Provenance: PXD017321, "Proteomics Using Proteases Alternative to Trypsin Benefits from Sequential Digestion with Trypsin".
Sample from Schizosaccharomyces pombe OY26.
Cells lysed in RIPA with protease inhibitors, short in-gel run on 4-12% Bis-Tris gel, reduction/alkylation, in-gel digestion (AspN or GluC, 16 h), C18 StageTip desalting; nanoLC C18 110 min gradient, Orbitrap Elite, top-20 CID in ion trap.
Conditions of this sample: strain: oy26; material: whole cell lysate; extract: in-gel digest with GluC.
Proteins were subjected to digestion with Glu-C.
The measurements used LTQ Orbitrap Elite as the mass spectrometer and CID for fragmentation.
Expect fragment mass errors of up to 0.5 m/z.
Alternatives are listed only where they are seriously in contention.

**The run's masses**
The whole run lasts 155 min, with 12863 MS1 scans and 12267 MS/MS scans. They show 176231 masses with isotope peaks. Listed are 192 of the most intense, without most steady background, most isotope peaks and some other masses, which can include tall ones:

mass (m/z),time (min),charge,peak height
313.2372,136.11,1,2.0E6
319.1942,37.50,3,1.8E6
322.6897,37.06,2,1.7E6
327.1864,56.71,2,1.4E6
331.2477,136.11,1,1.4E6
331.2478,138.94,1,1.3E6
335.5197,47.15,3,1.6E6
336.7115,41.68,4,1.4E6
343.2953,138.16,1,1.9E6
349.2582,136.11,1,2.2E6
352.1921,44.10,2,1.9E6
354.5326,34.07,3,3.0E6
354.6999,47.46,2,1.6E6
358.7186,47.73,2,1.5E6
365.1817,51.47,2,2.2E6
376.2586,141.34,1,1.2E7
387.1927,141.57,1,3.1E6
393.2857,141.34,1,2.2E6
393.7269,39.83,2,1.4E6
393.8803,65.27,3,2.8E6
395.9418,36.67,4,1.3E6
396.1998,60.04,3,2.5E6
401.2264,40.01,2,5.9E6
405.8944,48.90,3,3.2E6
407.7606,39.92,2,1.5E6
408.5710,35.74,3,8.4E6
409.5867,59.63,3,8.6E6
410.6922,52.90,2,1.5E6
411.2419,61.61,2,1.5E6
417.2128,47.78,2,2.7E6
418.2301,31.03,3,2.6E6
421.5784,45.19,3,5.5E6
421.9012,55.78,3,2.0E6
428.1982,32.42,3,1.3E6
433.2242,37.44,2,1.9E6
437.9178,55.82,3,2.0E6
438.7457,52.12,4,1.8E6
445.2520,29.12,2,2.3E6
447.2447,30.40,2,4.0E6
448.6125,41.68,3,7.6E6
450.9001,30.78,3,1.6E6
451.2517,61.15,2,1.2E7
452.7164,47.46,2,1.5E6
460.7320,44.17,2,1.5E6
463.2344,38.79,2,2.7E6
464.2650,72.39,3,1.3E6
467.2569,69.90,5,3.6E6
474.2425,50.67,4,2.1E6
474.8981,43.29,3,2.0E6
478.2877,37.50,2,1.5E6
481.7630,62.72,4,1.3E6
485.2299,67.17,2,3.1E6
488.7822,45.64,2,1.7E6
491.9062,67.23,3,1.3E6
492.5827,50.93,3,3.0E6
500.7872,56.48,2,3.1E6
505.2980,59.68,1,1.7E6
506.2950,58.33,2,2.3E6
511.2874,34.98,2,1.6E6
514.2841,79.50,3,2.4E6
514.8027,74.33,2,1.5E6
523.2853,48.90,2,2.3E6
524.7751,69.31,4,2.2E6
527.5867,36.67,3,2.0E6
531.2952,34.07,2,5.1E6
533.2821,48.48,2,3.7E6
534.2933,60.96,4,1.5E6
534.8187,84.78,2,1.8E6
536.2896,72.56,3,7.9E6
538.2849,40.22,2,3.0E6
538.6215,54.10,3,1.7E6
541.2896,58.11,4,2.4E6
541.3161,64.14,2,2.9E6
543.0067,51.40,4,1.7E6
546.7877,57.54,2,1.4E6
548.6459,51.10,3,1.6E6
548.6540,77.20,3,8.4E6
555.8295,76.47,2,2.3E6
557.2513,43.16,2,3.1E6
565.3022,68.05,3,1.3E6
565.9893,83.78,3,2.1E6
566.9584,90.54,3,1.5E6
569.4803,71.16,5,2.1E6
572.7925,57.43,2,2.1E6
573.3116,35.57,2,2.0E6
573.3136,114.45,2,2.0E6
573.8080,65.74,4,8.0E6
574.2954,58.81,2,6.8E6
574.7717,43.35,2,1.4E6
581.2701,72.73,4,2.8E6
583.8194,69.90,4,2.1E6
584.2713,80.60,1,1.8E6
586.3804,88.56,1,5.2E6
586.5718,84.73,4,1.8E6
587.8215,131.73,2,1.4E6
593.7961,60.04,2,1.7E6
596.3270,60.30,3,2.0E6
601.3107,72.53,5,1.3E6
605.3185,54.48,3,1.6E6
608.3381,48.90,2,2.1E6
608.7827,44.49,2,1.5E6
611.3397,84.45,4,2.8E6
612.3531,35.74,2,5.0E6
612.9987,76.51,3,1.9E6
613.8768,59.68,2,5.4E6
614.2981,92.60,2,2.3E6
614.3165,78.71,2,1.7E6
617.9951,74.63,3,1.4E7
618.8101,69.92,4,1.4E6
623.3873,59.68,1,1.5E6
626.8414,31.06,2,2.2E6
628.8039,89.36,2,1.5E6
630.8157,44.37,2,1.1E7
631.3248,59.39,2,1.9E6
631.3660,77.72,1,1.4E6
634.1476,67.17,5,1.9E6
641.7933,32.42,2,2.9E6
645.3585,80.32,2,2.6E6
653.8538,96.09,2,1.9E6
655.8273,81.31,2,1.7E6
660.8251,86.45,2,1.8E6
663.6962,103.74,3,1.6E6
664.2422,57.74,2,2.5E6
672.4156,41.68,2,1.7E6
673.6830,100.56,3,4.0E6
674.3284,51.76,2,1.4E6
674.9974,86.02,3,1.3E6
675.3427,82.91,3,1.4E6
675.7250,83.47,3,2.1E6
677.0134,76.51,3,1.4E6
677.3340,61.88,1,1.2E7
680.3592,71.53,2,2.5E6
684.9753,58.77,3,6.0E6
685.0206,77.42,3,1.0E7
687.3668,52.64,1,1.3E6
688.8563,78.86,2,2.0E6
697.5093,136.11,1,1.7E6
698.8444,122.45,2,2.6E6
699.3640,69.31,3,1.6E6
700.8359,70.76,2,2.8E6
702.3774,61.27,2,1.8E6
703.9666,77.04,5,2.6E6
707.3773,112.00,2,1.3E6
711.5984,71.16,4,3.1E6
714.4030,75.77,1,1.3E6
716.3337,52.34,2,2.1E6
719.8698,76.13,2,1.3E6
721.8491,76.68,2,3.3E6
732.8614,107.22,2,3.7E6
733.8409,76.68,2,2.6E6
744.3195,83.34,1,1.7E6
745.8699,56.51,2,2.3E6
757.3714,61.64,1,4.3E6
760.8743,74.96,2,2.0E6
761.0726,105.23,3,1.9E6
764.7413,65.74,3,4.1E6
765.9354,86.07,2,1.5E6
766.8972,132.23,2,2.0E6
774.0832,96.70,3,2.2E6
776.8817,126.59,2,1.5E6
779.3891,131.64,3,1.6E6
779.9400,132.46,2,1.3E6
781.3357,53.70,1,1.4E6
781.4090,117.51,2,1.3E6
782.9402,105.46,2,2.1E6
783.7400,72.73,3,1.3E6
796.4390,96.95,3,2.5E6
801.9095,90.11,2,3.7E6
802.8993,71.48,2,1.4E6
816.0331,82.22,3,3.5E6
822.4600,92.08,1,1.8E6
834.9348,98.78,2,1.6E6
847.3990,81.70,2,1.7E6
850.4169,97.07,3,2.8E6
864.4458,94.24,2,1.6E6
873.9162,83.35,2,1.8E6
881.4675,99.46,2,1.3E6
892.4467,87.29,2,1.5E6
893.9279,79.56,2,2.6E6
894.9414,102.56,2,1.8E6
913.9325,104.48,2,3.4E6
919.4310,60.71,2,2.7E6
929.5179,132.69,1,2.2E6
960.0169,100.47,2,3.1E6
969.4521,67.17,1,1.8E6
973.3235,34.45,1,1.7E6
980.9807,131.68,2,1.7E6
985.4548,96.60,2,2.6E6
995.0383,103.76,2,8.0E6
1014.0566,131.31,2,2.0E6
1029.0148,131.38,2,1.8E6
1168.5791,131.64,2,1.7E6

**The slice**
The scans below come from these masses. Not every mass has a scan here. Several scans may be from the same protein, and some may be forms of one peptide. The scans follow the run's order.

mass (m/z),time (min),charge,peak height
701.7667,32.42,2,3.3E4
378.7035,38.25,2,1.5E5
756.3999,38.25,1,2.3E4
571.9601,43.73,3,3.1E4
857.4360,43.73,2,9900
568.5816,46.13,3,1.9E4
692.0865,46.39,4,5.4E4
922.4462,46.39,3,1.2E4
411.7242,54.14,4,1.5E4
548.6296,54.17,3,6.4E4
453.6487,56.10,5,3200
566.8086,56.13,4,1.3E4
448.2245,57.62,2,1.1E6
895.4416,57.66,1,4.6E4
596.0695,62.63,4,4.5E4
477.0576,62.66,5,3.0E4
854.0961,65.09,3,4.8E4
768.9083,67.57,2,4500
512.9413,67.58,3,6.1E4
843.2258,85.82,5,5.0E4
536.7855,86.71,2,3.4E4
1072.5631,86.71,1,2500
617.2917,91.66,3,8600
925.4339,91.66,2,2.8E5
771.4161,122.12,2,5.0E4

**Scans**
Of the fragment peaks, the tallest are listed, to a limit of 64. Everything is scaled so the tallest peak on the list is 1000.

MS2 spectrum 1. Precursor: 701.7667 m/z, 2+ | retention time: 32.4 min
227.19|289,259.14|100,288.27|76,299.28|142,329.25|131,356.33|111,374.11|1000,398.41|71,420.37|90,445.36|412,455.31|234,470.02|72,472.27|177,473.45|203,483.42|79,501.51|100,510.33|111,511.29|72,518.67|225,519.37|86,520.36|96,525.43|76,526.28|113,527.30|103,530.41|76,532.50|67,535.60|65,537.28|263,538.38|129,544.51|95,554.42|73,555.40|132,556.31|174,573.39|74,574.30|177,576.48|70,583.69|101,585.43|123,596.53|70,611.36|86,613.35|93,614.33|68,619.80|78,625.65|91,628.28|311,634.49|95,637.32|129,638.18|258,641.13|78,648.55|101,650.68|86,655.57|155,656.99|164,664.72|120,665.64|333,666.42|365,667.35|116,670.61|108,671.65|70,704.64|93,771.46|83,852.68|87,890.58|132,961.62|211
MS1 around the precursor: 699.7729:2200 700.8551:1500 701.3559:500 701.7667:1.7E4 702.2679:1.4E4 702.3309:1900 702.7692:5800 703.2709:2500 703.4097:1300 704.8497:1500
What it could be: unknown

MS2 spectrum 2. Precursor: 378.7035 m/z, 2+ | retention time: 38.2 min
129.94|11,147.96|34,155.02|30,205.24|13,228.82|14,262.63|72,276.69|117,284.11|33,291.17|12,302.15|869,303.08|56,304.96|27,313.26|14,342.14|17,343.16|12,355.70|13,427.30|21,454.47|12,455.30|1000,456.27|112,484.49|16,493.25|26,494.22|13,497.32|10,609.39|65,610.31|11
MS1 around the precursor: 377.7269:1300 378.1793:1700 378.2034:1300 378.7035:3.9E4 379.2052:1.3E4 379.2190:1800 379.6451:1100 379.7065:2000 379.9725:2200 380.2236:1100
What it could be: {"GRQIPGE": 0.99}
From: Small ribosomal subunit protein eS21 (rps21, P05764)
Peaks accounted for: 147.96 = y1 | 302.15 = y3 | 455.30 = b4 | 276.69 = b5++ | 609.39 = b6 | 284.11 = y3-H2O | 427.30 = a4 | 456.27 = b4 isotope | 610.31 = b6 isotope

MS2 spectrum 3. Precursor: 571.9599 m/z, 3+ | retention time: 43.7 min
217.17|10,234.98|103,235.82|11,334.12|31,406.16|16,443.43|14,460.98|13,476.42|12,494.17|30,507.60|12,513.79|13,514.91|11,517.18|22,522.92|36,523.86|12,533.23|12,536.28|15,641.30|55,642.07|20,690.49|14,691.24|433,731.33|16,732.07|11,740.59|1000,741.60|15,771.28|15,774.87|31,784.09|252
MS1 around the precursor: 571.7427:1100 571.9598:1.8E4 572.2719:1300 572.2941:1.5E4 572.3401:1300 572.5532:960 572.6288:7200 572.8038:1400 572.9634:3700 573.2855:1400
What it could be: {"KKPAEEQPTSNAVVSE": 0.90}
From: Nucleoporin nup61 (nup61, Q9USL4)
Peaks accounted for: 234.98 = y2 | 334.12 = y3 | 641.30 = b12++ | 691.24 = b13++ | 740.59 = b14++ | 494.17 = b14+++ | 784.09 = b15++ | 774.87 = b15-H2O++

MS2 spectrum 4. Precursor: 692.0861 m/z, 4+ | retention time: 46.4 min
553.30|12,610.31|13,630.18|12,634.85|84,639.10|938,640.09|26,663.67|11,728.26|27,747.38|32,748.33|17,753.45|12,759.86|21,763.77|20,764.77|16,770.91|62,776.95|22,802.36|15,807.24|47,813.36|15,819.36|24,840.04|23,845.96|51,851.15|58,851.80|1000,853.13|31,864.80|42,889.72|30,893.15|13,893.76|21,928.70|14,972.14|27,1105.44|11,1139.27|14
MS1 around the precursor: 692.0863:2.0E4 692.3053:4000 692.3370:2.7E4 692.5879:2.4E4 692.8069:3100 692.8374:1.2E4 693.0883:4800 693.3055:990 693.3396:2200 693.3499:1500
What it could be: {"VNPQQQKSQDSSSFVTEKPASSEKE": 0.90}
From: Nucleoporin nup61 (nup61, Q9USL4)
Peaks accounted for: 747.38 = y7 | 972.14 = y18++ | 851.80 = y23+++ | 748.33 = y7 isotope

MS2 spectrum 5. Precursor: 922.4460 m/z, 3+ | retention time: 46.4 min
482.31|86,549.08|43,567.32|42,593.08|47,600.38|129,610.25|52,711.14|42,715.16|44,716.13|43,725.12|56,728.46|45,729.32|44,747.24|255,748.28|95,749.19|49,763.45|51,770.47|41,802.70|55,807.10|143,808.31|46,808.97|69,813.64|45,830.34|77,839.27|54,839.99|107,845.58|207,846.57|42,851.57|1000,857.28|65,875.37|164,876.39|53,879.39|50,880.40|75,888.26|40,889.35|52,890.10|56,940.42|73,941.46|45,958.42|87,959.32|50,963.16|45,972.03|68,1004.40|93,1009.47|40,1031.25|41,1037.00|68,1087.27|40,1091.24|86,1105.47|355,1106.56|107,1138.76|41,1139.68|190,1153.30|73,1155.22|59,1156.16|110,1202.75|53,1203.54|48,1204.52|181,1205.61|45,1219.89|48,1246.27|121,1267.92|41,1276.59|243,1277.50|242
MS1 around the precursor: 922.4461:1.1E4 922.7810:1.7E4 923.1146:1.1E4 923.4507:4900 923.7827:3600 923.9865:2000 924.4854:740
The same neutral mass as scan 4, at another charge and at about the same time. Recurring here: scan 4's y7, y18++ and y23+++.
What it could be: {"VNPQQQKSQDSSSFVTEKPASSEKE": 0.90}
From: Nucleoporin nup61 (nup61, Q9USL4)
Peaks accounted for: 747.24 = y7 | 875.37 = y8 | 1004.40 = y9 | 1105.47 = y10 | 1204.52 = y11 | 763.45 = y14++ | 807.10 = y15++ | 972.03 = y18++ | 1276.59 = y23++ | 851.57 = y23+++ | 567.32 = b5 | 748.28 = y7 isotope | 876.39 = y8 isotope | 1106.56 = y10 isotope | 1205.61 = y11 isotope

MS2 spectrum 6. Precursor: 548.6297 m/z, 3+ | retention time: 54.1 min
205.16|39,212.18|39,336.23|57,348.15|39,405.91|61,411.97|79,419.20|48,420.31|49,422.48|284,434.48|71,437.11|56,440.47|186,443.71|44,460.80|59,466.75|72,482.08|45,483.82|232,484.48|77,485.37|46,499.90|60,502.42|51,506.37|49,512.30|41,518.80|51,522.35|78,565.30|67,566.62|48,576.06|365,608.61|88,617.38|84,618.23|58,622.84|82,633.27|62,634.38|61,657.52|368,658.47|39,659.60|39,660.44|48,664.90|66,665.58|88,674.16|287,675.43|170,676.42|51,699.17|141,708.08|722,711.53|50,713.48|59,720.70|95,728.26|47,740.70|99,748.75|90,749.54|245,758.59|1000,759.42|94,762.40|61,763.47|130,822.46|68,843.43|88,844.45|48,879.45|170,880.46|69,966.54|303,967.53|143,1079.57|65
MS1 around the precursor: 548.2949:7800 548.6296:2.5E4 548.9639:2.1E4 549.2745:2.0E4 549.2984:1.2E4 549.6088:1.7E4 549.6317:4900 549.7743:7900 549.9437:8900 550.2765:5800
What it could be: {"KTTYAISGFVRSKGE": 0.99}
From: Small ribosomal subunit protein eS21 (rps21, P05764)
Peaks accounted for: 205.16 = y2 | 420.31 = y4 | 675.43 = y6 | 879.45 = y8 | 440.47 = y8++ | 966.54 = y9 | 483.82 = y9++ | 1079.57 = y10 | 576.06 = y11++ | 657.52 = y12++ | 708.08 = y13++ | 758.59 = y14++ | 565.30 = b5 | 720.70 = b13++ | 748.75 = b14++ | 212.18 = b2-H2O | 660.44 = b6-H2O | 676.42 = y6 isotope | 880.46 = y8 isotope | 967.53 = y9 isotope

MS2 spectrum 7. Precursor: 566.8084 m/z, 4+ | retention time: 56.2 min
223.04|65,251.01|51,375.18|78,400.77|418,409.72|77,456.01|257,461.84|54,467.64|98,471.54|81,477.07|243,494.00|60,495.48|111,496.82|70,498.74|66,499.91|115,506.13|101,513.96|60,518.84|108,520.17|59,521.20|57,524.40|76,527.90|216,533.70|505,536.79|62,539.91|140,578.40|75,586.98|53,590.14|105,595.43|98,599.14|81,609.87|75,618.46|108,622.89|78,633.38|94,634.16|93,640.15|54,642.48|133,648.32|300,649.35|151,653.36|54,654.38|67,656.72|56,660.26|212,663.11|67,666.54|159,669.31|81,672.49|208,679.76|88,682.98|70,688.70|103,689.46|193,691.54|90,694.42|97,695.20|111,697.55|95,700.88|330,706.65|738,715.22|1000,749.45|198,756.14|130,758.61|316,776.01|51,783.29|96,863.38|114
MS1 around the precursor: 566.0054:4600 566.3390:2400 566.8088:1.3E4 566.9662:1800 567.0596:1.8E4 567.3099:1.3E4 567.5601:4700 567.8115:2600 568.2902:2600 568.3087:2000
What it could be: {"YSLAGKKDVKVPAASTDGKSIE": 0.99}
From: Nucleoporin nup61 (nup61, Q9USL4)
Peaks accounted for: 648.32 = y6 | 749.45 = y7 | 251.01 = b2 | 863.38 = b8 | 595.43 = b11++ | 679.76 = b13++ | 715.22 = b14++ | 758.61 = b15++ | 539.91 = b16+++ | 649.35 = y6 isotope

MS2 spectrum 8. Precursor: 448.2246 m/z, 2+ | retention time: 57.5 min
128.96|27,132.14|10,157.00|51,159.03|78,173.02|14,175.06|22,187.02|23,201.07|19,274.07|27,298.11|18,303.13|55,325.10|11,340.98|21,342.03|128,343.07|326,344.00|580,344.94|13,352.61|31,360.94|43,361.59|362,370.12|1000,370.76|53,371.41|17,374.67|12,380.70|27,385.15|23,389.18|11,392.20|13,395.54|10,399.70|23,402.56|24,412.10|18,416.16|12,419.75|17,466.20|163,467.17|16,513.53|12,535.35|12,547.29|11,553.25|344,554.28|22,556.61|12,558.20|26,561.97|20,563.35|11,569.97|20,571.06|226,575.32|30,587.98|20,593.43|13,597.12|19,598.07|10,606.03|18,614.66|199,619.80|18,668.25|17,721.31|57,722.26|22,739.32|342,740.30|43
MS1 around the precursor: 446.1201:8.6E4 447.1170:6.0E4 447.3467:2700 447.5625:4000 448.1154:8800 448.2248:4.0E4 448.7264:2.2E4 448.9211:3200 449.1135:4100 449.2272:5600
What it could be: {"GVWSYQR": 0.99}
From: Small ribosomal subunit protein eS21 (rps21, P05764)
Peaks accounted for: 175.06 = y1 | 303.13 = y2 | 466.20 = y3 | 553.25 = y4 | 739.32 = y5 | 370.12 = y5++ | 343.07 = b3 | 575.32 = b5-H2O | 159.03 = immonium W | 467.17 = y3 isotope | 554.28 = y4 isotope | 740.30 = y5 isotope

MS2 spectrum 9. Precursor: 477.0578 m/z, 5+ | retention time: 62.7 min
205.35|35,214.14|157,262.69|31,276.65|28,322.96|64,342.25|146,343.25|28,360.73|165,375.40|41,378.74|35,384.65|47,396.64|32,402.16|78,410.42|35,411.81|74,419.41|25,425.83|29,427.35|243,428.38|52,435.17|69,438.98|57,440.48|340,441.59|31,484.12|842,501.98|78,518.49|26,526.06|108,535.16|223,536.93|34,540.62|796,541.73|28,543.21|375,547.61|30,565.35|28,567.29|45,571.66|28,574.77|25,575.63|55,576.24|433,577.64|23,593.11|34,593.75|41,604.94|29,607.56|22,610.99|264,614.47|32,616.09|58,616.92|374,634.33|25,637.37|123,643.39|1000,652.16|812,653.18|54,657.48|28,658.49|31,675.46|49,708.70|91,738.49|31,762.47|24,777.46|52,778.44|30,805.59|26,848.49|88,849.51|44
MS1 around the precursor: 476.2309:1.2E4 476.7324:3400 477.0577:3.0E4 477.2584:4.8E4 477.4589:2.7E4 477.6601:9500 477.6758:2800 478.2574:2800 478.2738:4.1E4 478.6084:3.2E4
What it could be: {"GRQIPGEKTTYAISGFVRSKGE": 0.99}
From: Small ribosomal subunit protein eS21 (rps21, P05764)
Peaks accounted for: 576.24 = y5 | 675.46 = y6 | 440.48 = y8++ | 540.62 = y10++ | 610.99 = y17+++ | 214.14 = b2 | 342.25 = b3 | 738.49 = b7 | 652.16 = b12++ | 708.70 = b13++ | 848.49 = b8-H2O | 427.35 = a4 | 484.12 = b9++ or y9++ | 535.16 = b10++ or b5-NH3 | 637.37 = y18-H2O+++ or y18-NH3+++

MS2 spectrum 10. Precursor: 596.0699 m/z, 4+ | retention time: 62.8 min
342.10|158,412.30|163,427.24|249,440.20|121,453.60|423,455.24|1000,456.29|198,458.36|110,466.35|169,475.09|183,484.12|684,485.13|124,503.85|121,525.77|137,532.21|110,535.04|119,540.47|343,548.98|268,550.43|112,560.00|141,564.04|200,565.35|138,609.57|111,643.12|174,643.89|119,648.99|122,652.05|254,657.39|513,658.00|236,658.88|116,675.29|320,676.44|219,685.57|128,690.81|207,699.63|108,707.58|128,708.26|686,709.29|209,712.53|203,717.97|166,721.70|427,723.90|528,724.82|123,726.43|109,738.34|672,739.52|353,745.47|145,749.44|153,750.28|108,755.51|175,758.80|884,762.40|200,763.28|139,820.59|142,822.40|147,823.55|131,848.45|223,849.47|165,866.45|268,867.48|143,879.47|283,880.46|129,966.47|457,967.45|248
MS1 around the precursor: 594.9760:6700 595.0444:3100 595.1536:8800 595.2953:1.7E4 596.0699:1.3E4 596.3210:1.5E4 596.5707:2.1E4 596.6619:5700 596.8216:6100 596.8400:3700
Same neutral mass as scan 9, in a different charge state and at about the same time. Shared peaks include that scan's b3, b7, b12++, y6 and y10++.
What it could be: {"GRQIPGEKTTYAISGFVRSKGE": 0.99}
From: Small ribosomal subunit protein eS21 (rps21, P05764)
Peaks accounted for: 675.29 = y6 | 822.40 = y7 | 879.47 = y8 | 966.47 = y9 | 540.47 = y10++ | 657.39 = y12++ | 758.80 = y14++ | 342.10 = b3 | 455.24 = b4 | 738.34 = b7 | 866.45 = b8 | 652.05 = b12++ | 848.45 = b8-H2O | 427.24 = a4 | 484.12 = b9++ or y9++ | 708.26 = b13++ or y13++ | 456.29 = b4 isotope | 739.52 = b7 isotope | 867.48 = b8 isotope | 880.46 = y8 isotope

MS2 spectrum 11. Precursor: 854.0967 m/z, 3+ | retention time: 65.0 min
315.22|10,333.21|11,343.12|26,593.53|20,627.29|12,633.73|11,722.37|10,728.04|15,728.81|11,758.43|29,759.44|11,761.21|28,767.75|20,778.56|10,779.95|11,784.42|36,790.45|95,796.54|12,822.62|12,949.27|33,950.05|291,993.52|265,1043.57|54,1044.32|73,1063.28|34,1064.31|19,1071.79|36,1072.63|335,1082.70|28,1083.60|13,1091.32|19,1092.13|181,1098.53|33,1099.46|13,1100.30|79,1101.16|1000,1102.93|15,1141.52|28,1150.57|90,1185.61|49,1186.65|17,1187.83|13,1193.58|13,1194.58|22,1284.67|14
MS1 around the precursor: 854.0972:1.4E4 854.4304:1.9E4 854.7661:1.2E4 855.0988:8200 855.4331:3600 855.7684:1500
What it could be: {"SSSVGGTSPATASSVVSPNEPKLSGKE": 0.90}
From: Translation initiation factor eIF2B subunit delta (tif224, Q09924)
Peaks accounted for: 758.43 = y7 | 1098.53 = y10 | 1185.61 = y11 | 1043.57 = y21++ | 1150.57 = y24++ | 343.12 = b4-H2O | 790.45 = y25-H2O+++ or y25-NH3+++ | 759.44 = y7 isotope | 1099.46 = y10 isotope | 1186.65 = y11 isotope

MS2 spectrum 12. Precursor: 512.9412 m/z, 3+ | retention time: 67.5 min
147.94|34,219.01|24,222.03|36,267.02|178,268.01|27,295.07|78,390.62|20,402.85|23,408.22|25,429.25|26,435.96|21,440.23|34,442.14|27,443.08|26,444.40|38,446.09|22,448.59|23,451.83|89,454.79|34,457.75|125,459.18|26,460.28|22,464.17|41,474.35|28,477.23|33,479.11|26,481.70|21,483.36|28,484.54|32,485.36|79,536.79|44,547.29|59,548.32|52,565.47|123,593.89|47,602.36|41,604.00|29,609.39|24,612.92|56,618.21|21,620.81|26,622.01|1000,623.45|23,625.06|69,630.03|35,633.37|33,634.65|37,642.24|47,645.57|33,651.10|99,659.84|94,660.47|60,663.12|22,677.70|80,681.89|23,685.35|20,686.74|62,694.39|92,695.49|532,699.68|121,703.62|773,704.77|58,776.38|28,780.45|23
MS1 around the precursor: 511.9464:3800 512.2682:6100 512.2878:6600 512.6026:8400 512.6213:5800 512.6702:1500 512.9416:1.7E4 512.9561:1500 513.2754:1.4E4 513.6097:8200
What it could be: {"MYLIRVKEPSTAE": 0.99}
From: Nucleoporin nup61 (nup61, Q9USL4)
Peaks accounted for: 219.01 = y2 | 633.37 = y6 | 565.47 = y10++ | 622.01 = y11++ | 703.62 = y12++ | 295.07 = b2 | 408.22 = b3 | 776.38 = b6 | 659.84 = b11++ | 695.49 = b12++ | 694.39 = y12-H2O++ | 651.10 = b11-H2O++ | 267.02 = a2

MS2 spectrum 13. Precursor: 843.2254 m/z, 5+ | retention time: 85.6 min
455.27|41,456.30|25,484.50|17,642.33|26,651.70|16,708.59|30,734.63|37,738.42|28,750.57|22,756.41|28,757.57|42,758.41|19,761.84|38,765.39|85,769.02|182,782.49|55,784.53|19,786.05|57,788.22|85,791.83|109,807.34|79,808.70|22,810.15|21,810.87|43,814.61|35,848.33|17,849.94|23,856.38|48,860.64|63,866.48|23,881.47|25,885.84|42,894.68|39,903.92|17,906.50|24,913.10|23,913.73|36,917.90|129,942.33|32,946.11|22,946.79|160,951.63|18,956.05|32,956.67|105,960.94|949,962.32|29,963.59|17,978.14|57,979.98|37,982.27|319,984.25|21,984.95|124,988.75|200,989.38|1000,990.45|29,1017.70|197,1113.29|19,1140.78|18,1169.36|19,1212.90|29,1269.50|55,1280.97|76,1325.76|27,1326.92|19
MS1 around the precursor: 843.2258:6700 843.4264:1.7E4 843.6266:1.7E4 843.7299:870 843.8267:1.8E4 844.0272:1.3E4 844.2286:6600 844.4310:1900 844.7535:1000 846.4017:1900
Against scan 10, this peptide measures about 1830.84 Da heavier. Recurring here: that scan's b4, b7 and b8.
What it could be: {"GRQIPGEKTTYAISGFVRSKGESDDC[+57.0215]INRLTTQDGLLE": 0.90}
From: Small ribosomal subunit protein eS21 (rps21, P05764)
Peaks accounted for: 989.38 = y9 | 455.27 = b4 | 738.42 = b7 | 866.48 = b8 | 988.75 = y27-H2O+++ | 990.45 = y9 isotope

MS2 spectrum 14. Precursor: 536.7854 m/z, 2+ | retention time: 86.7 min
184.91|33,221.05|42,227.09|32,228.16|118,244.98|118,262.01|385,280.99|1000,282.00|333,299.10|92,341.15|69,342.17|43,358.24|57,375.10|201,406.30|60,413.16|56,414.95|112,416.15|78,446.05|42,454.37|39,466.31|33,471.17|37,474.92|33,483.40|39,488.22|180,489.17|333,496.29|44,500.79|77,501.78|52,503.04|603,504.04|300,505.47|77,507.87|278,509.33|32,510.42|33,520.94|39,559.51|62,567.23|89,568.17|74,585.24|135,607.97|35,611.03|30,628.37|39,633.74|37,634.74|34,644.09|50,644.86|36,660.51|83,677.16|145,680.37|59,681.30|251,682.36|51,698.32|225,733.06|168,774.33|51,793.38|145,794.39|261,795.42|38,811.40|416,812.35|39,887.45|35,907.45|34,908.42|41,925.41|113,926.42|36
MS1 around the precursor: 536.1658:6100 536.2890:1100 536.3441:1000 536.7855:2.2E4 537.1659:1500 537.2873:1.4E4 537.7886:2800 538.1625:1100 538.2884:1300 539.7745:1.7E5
What it could be: {"NALNTALINE": 0.99}
From: Poly(A) polymerase pla1 (pla1, Q10295)
Peaks accounted for: 262.01 = y2 | 375.10 = y3 | 488.22 = y4 | 774.33 = y7 | 887.45 = y8 | 299.10 = b3 | 413.16 = b4 | 585.24 = b6 | 698.32 = b7 | 811.40 = b8 | 925.41 = b9 | 244.98 = y2-NH3 | 471.17 = y4-NH3 | 496.29 = b5-H2O | 567.23 = b6-H2O | 680.37 = b7-H2O | 681.30 = b7-NH3 | 793.38 = b8-H2O | 794.39 = b8-NH3 | 907.45 = b9-H2O | 908.42 = b9-NH3 | 682.36 = b7-NH3 isotope | 795.42 = b8-NH3 isotope | 812.35 = b8 isotope | 926.42 = b9 isotope

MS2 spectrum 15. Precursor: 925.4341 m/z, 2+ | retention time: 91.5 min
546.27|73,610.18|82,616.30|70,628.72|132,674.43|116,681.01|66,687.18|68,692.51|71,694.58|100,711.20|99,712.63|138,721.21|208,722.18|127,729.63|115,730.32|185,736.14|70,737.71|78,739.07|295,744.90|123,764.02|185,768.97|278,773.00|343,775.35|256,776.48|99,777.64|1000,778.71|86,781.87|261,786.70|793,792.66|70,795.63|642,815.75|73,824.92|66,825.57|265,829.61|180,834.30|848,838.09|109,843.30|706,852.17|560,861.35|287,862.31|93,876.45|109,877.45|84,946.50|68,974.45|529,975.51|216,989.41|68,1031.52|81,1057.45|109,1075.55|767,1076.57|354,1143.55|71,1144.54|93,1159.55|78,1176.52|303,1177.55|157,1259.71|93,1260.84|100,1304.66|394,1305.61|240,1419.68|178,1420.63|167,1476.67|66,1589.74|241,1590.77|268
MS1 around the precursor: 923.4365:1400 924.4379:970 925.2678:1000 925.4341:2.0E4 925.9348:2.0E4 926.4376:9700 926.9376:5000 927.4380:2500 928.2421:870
What it could be: {"SDDC[+57.0215]INRLTTQDGLLE": 0.99}
From: Small ribosomal subunit protein eS21 (rps21, P05764)
Peaks accounted for: 546.27 = y5 | 674.43 = y6 | 775.35 = y7 | 876.45 = y8 | 989.41 = y9 | 1259.71 = y11 | 861.35 = b7 | 974.45 = b8 | 1075.55 = b9 | 1176.52 = b10 | 1304.66 = b11 | 1419.68 = b12 | 1476.67 = b13 | 739.07 = b13++ | 1589.74 = b14 | 795.63 = b14++ | 852.17 = b15++ | 843.30 = b7-H2O | 1057.45 = b9-H2O | 1159.55 = b10-NH3 | 946.50 = a8 | 776.48 = y7 isotope | 862.31 = b7 isotope | 975.51 = b8 isotope | 1076.57 = b9 isotope | 1177.55 = b10 isotope | 1305.61 = b11 isotope | 1420.63 = b12 isotope | 1590.77 = b14 isotope

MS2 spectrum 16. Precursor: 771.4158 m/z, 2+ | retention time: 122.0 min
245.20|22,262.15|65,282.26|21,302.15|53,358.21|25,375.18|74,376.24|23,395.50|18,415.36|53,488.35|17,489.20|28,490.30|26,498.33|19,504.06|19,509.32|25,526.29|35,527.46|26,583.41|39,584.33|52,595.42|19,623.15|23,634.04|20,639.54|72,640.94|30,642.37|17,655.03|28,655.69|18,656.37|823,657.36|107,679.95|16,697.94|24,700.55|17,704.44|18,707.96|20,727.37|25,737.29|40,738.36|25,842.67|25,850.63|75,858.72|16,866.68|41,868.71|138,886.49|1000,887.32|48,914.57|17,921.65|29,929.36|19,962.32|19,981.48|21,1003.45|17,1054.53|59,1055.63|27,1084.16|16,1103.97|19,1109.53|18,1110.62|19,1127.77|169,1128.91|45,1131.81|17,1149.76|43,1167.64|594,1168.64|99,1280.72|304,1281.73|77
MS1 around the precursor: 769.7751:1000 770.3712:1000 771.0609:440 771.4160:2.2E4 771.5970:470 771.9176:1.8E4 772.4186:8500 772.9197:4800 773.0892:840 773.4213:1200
What it could be: {"MGLLPSTSVPAIINE": 0.99}
From: Translation initiation factor eIF2B subunit delta (tif224, Q09924)
Peaks accounted for: 262.15 = y2 | 375.18 = y3 | 656.37 = y6 | 1127.77 = y11 | 302.15 = b3 | 415.36 = b4 | 886.49 = b9 | 1054.53 = b11 | 1167.64 = b12 | 1280.72 = b13 | 358.21 = y3-NH3 | 1149.76 = b12-H2O | 376.24 = y3 isotope | 657.36 = y6 isotope | 887.32 = b9 isotope | 1055.63 = b11 isotope | 1128.91 = y11 isotope | 1168.64 = b12 isotope | 1281.73 = b13 isotope

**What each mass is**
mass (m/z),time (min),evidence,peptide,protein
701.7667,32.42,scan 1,unknown,-
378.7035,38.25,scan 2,GRQIPGE,rps21
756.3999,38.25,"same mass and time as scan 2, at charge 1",GRQIPGE,rps21
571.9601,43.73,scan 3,KKPAEEQPTSNAVVSE,nup61
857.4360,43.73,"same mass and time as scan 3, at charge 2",KKPAEEQPTSNAVVSE,nup61
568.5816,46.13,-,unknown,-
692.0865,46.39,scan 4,VNPQQQKSQDSSSFVTEKPASSEKE,nup61
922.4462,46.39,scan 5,VNPQQQKSQDSSSFVTEKPASSEKE,nup61
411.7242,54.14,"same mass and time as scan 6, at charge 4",KTTYAISGFVRSKGE,rps21
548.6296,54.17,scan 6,KTTYAISGFVRSKGE,rps21
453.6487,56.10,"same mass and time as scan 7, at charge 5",YSLAGKKDVKVPAASTDGKSIE,nup61
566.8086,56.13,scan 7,YSLAGKKDVKVPAASTDGKSIE,nup61
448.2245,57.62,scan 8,GVWSYQR,rps21
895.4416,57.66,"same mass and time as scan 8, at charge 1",GVWSYQR,rps21
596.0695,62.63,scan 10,GRQIPGEKTTYAISGFVRSKGE,rps21
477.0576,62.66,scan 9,GRQIPGEKTTYAISGFVRSKGE,rps21
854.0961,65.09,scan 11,SSSVGGTSPATASSVVSPNEPKLSGKE,tif224
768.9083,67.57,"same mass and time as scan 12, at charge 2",MYLIRVKEPSTAE,nup61
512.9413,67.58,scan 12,MYLIRVKEPSTAE,nup61
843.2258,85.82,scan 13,GRQIPGEKTTYAISGFVRSKGESDDC[+57.0215]INRLTTQDGLLE,rps21
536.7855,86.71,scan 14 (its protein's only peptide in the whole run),NALNTALINE,pla1 (rests on one peptide)
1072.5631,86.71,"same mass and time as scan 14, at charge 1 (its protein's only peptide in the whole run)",NALNTALINE,pla1 (rests on one peptide)
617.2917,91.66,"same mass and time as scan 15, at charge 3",SDDC[+57.0215]INRLTTQDGLLE,rps21
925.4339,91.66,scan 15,SDDC[+57.0215]INRLTTQDGLLE,rps21
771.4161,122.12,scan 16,MGLLPSTSVPAIINE,tif224

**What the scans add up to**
- Scans 2, 6, 8, 9, 10, 13 and 15: 6 peptides of Small ribosomal subunit protein eS21 (rps21, P05764). These scans cover residues 43-87 of its 87 residues.
- Scans 3, 4, 5, 7 and 12: 4 peptides of Nucleoporin nup61 (nup61, Q9USL4). These scans cover residues 135-175 and 499-533 of its 549 residues.
- Scans 11 and 16: 2 peptides of Translation initiation factor eIF2B subunit delta (tif224, Q09924). These scans cover residues 21-47 and 447-461 of its 467 residues.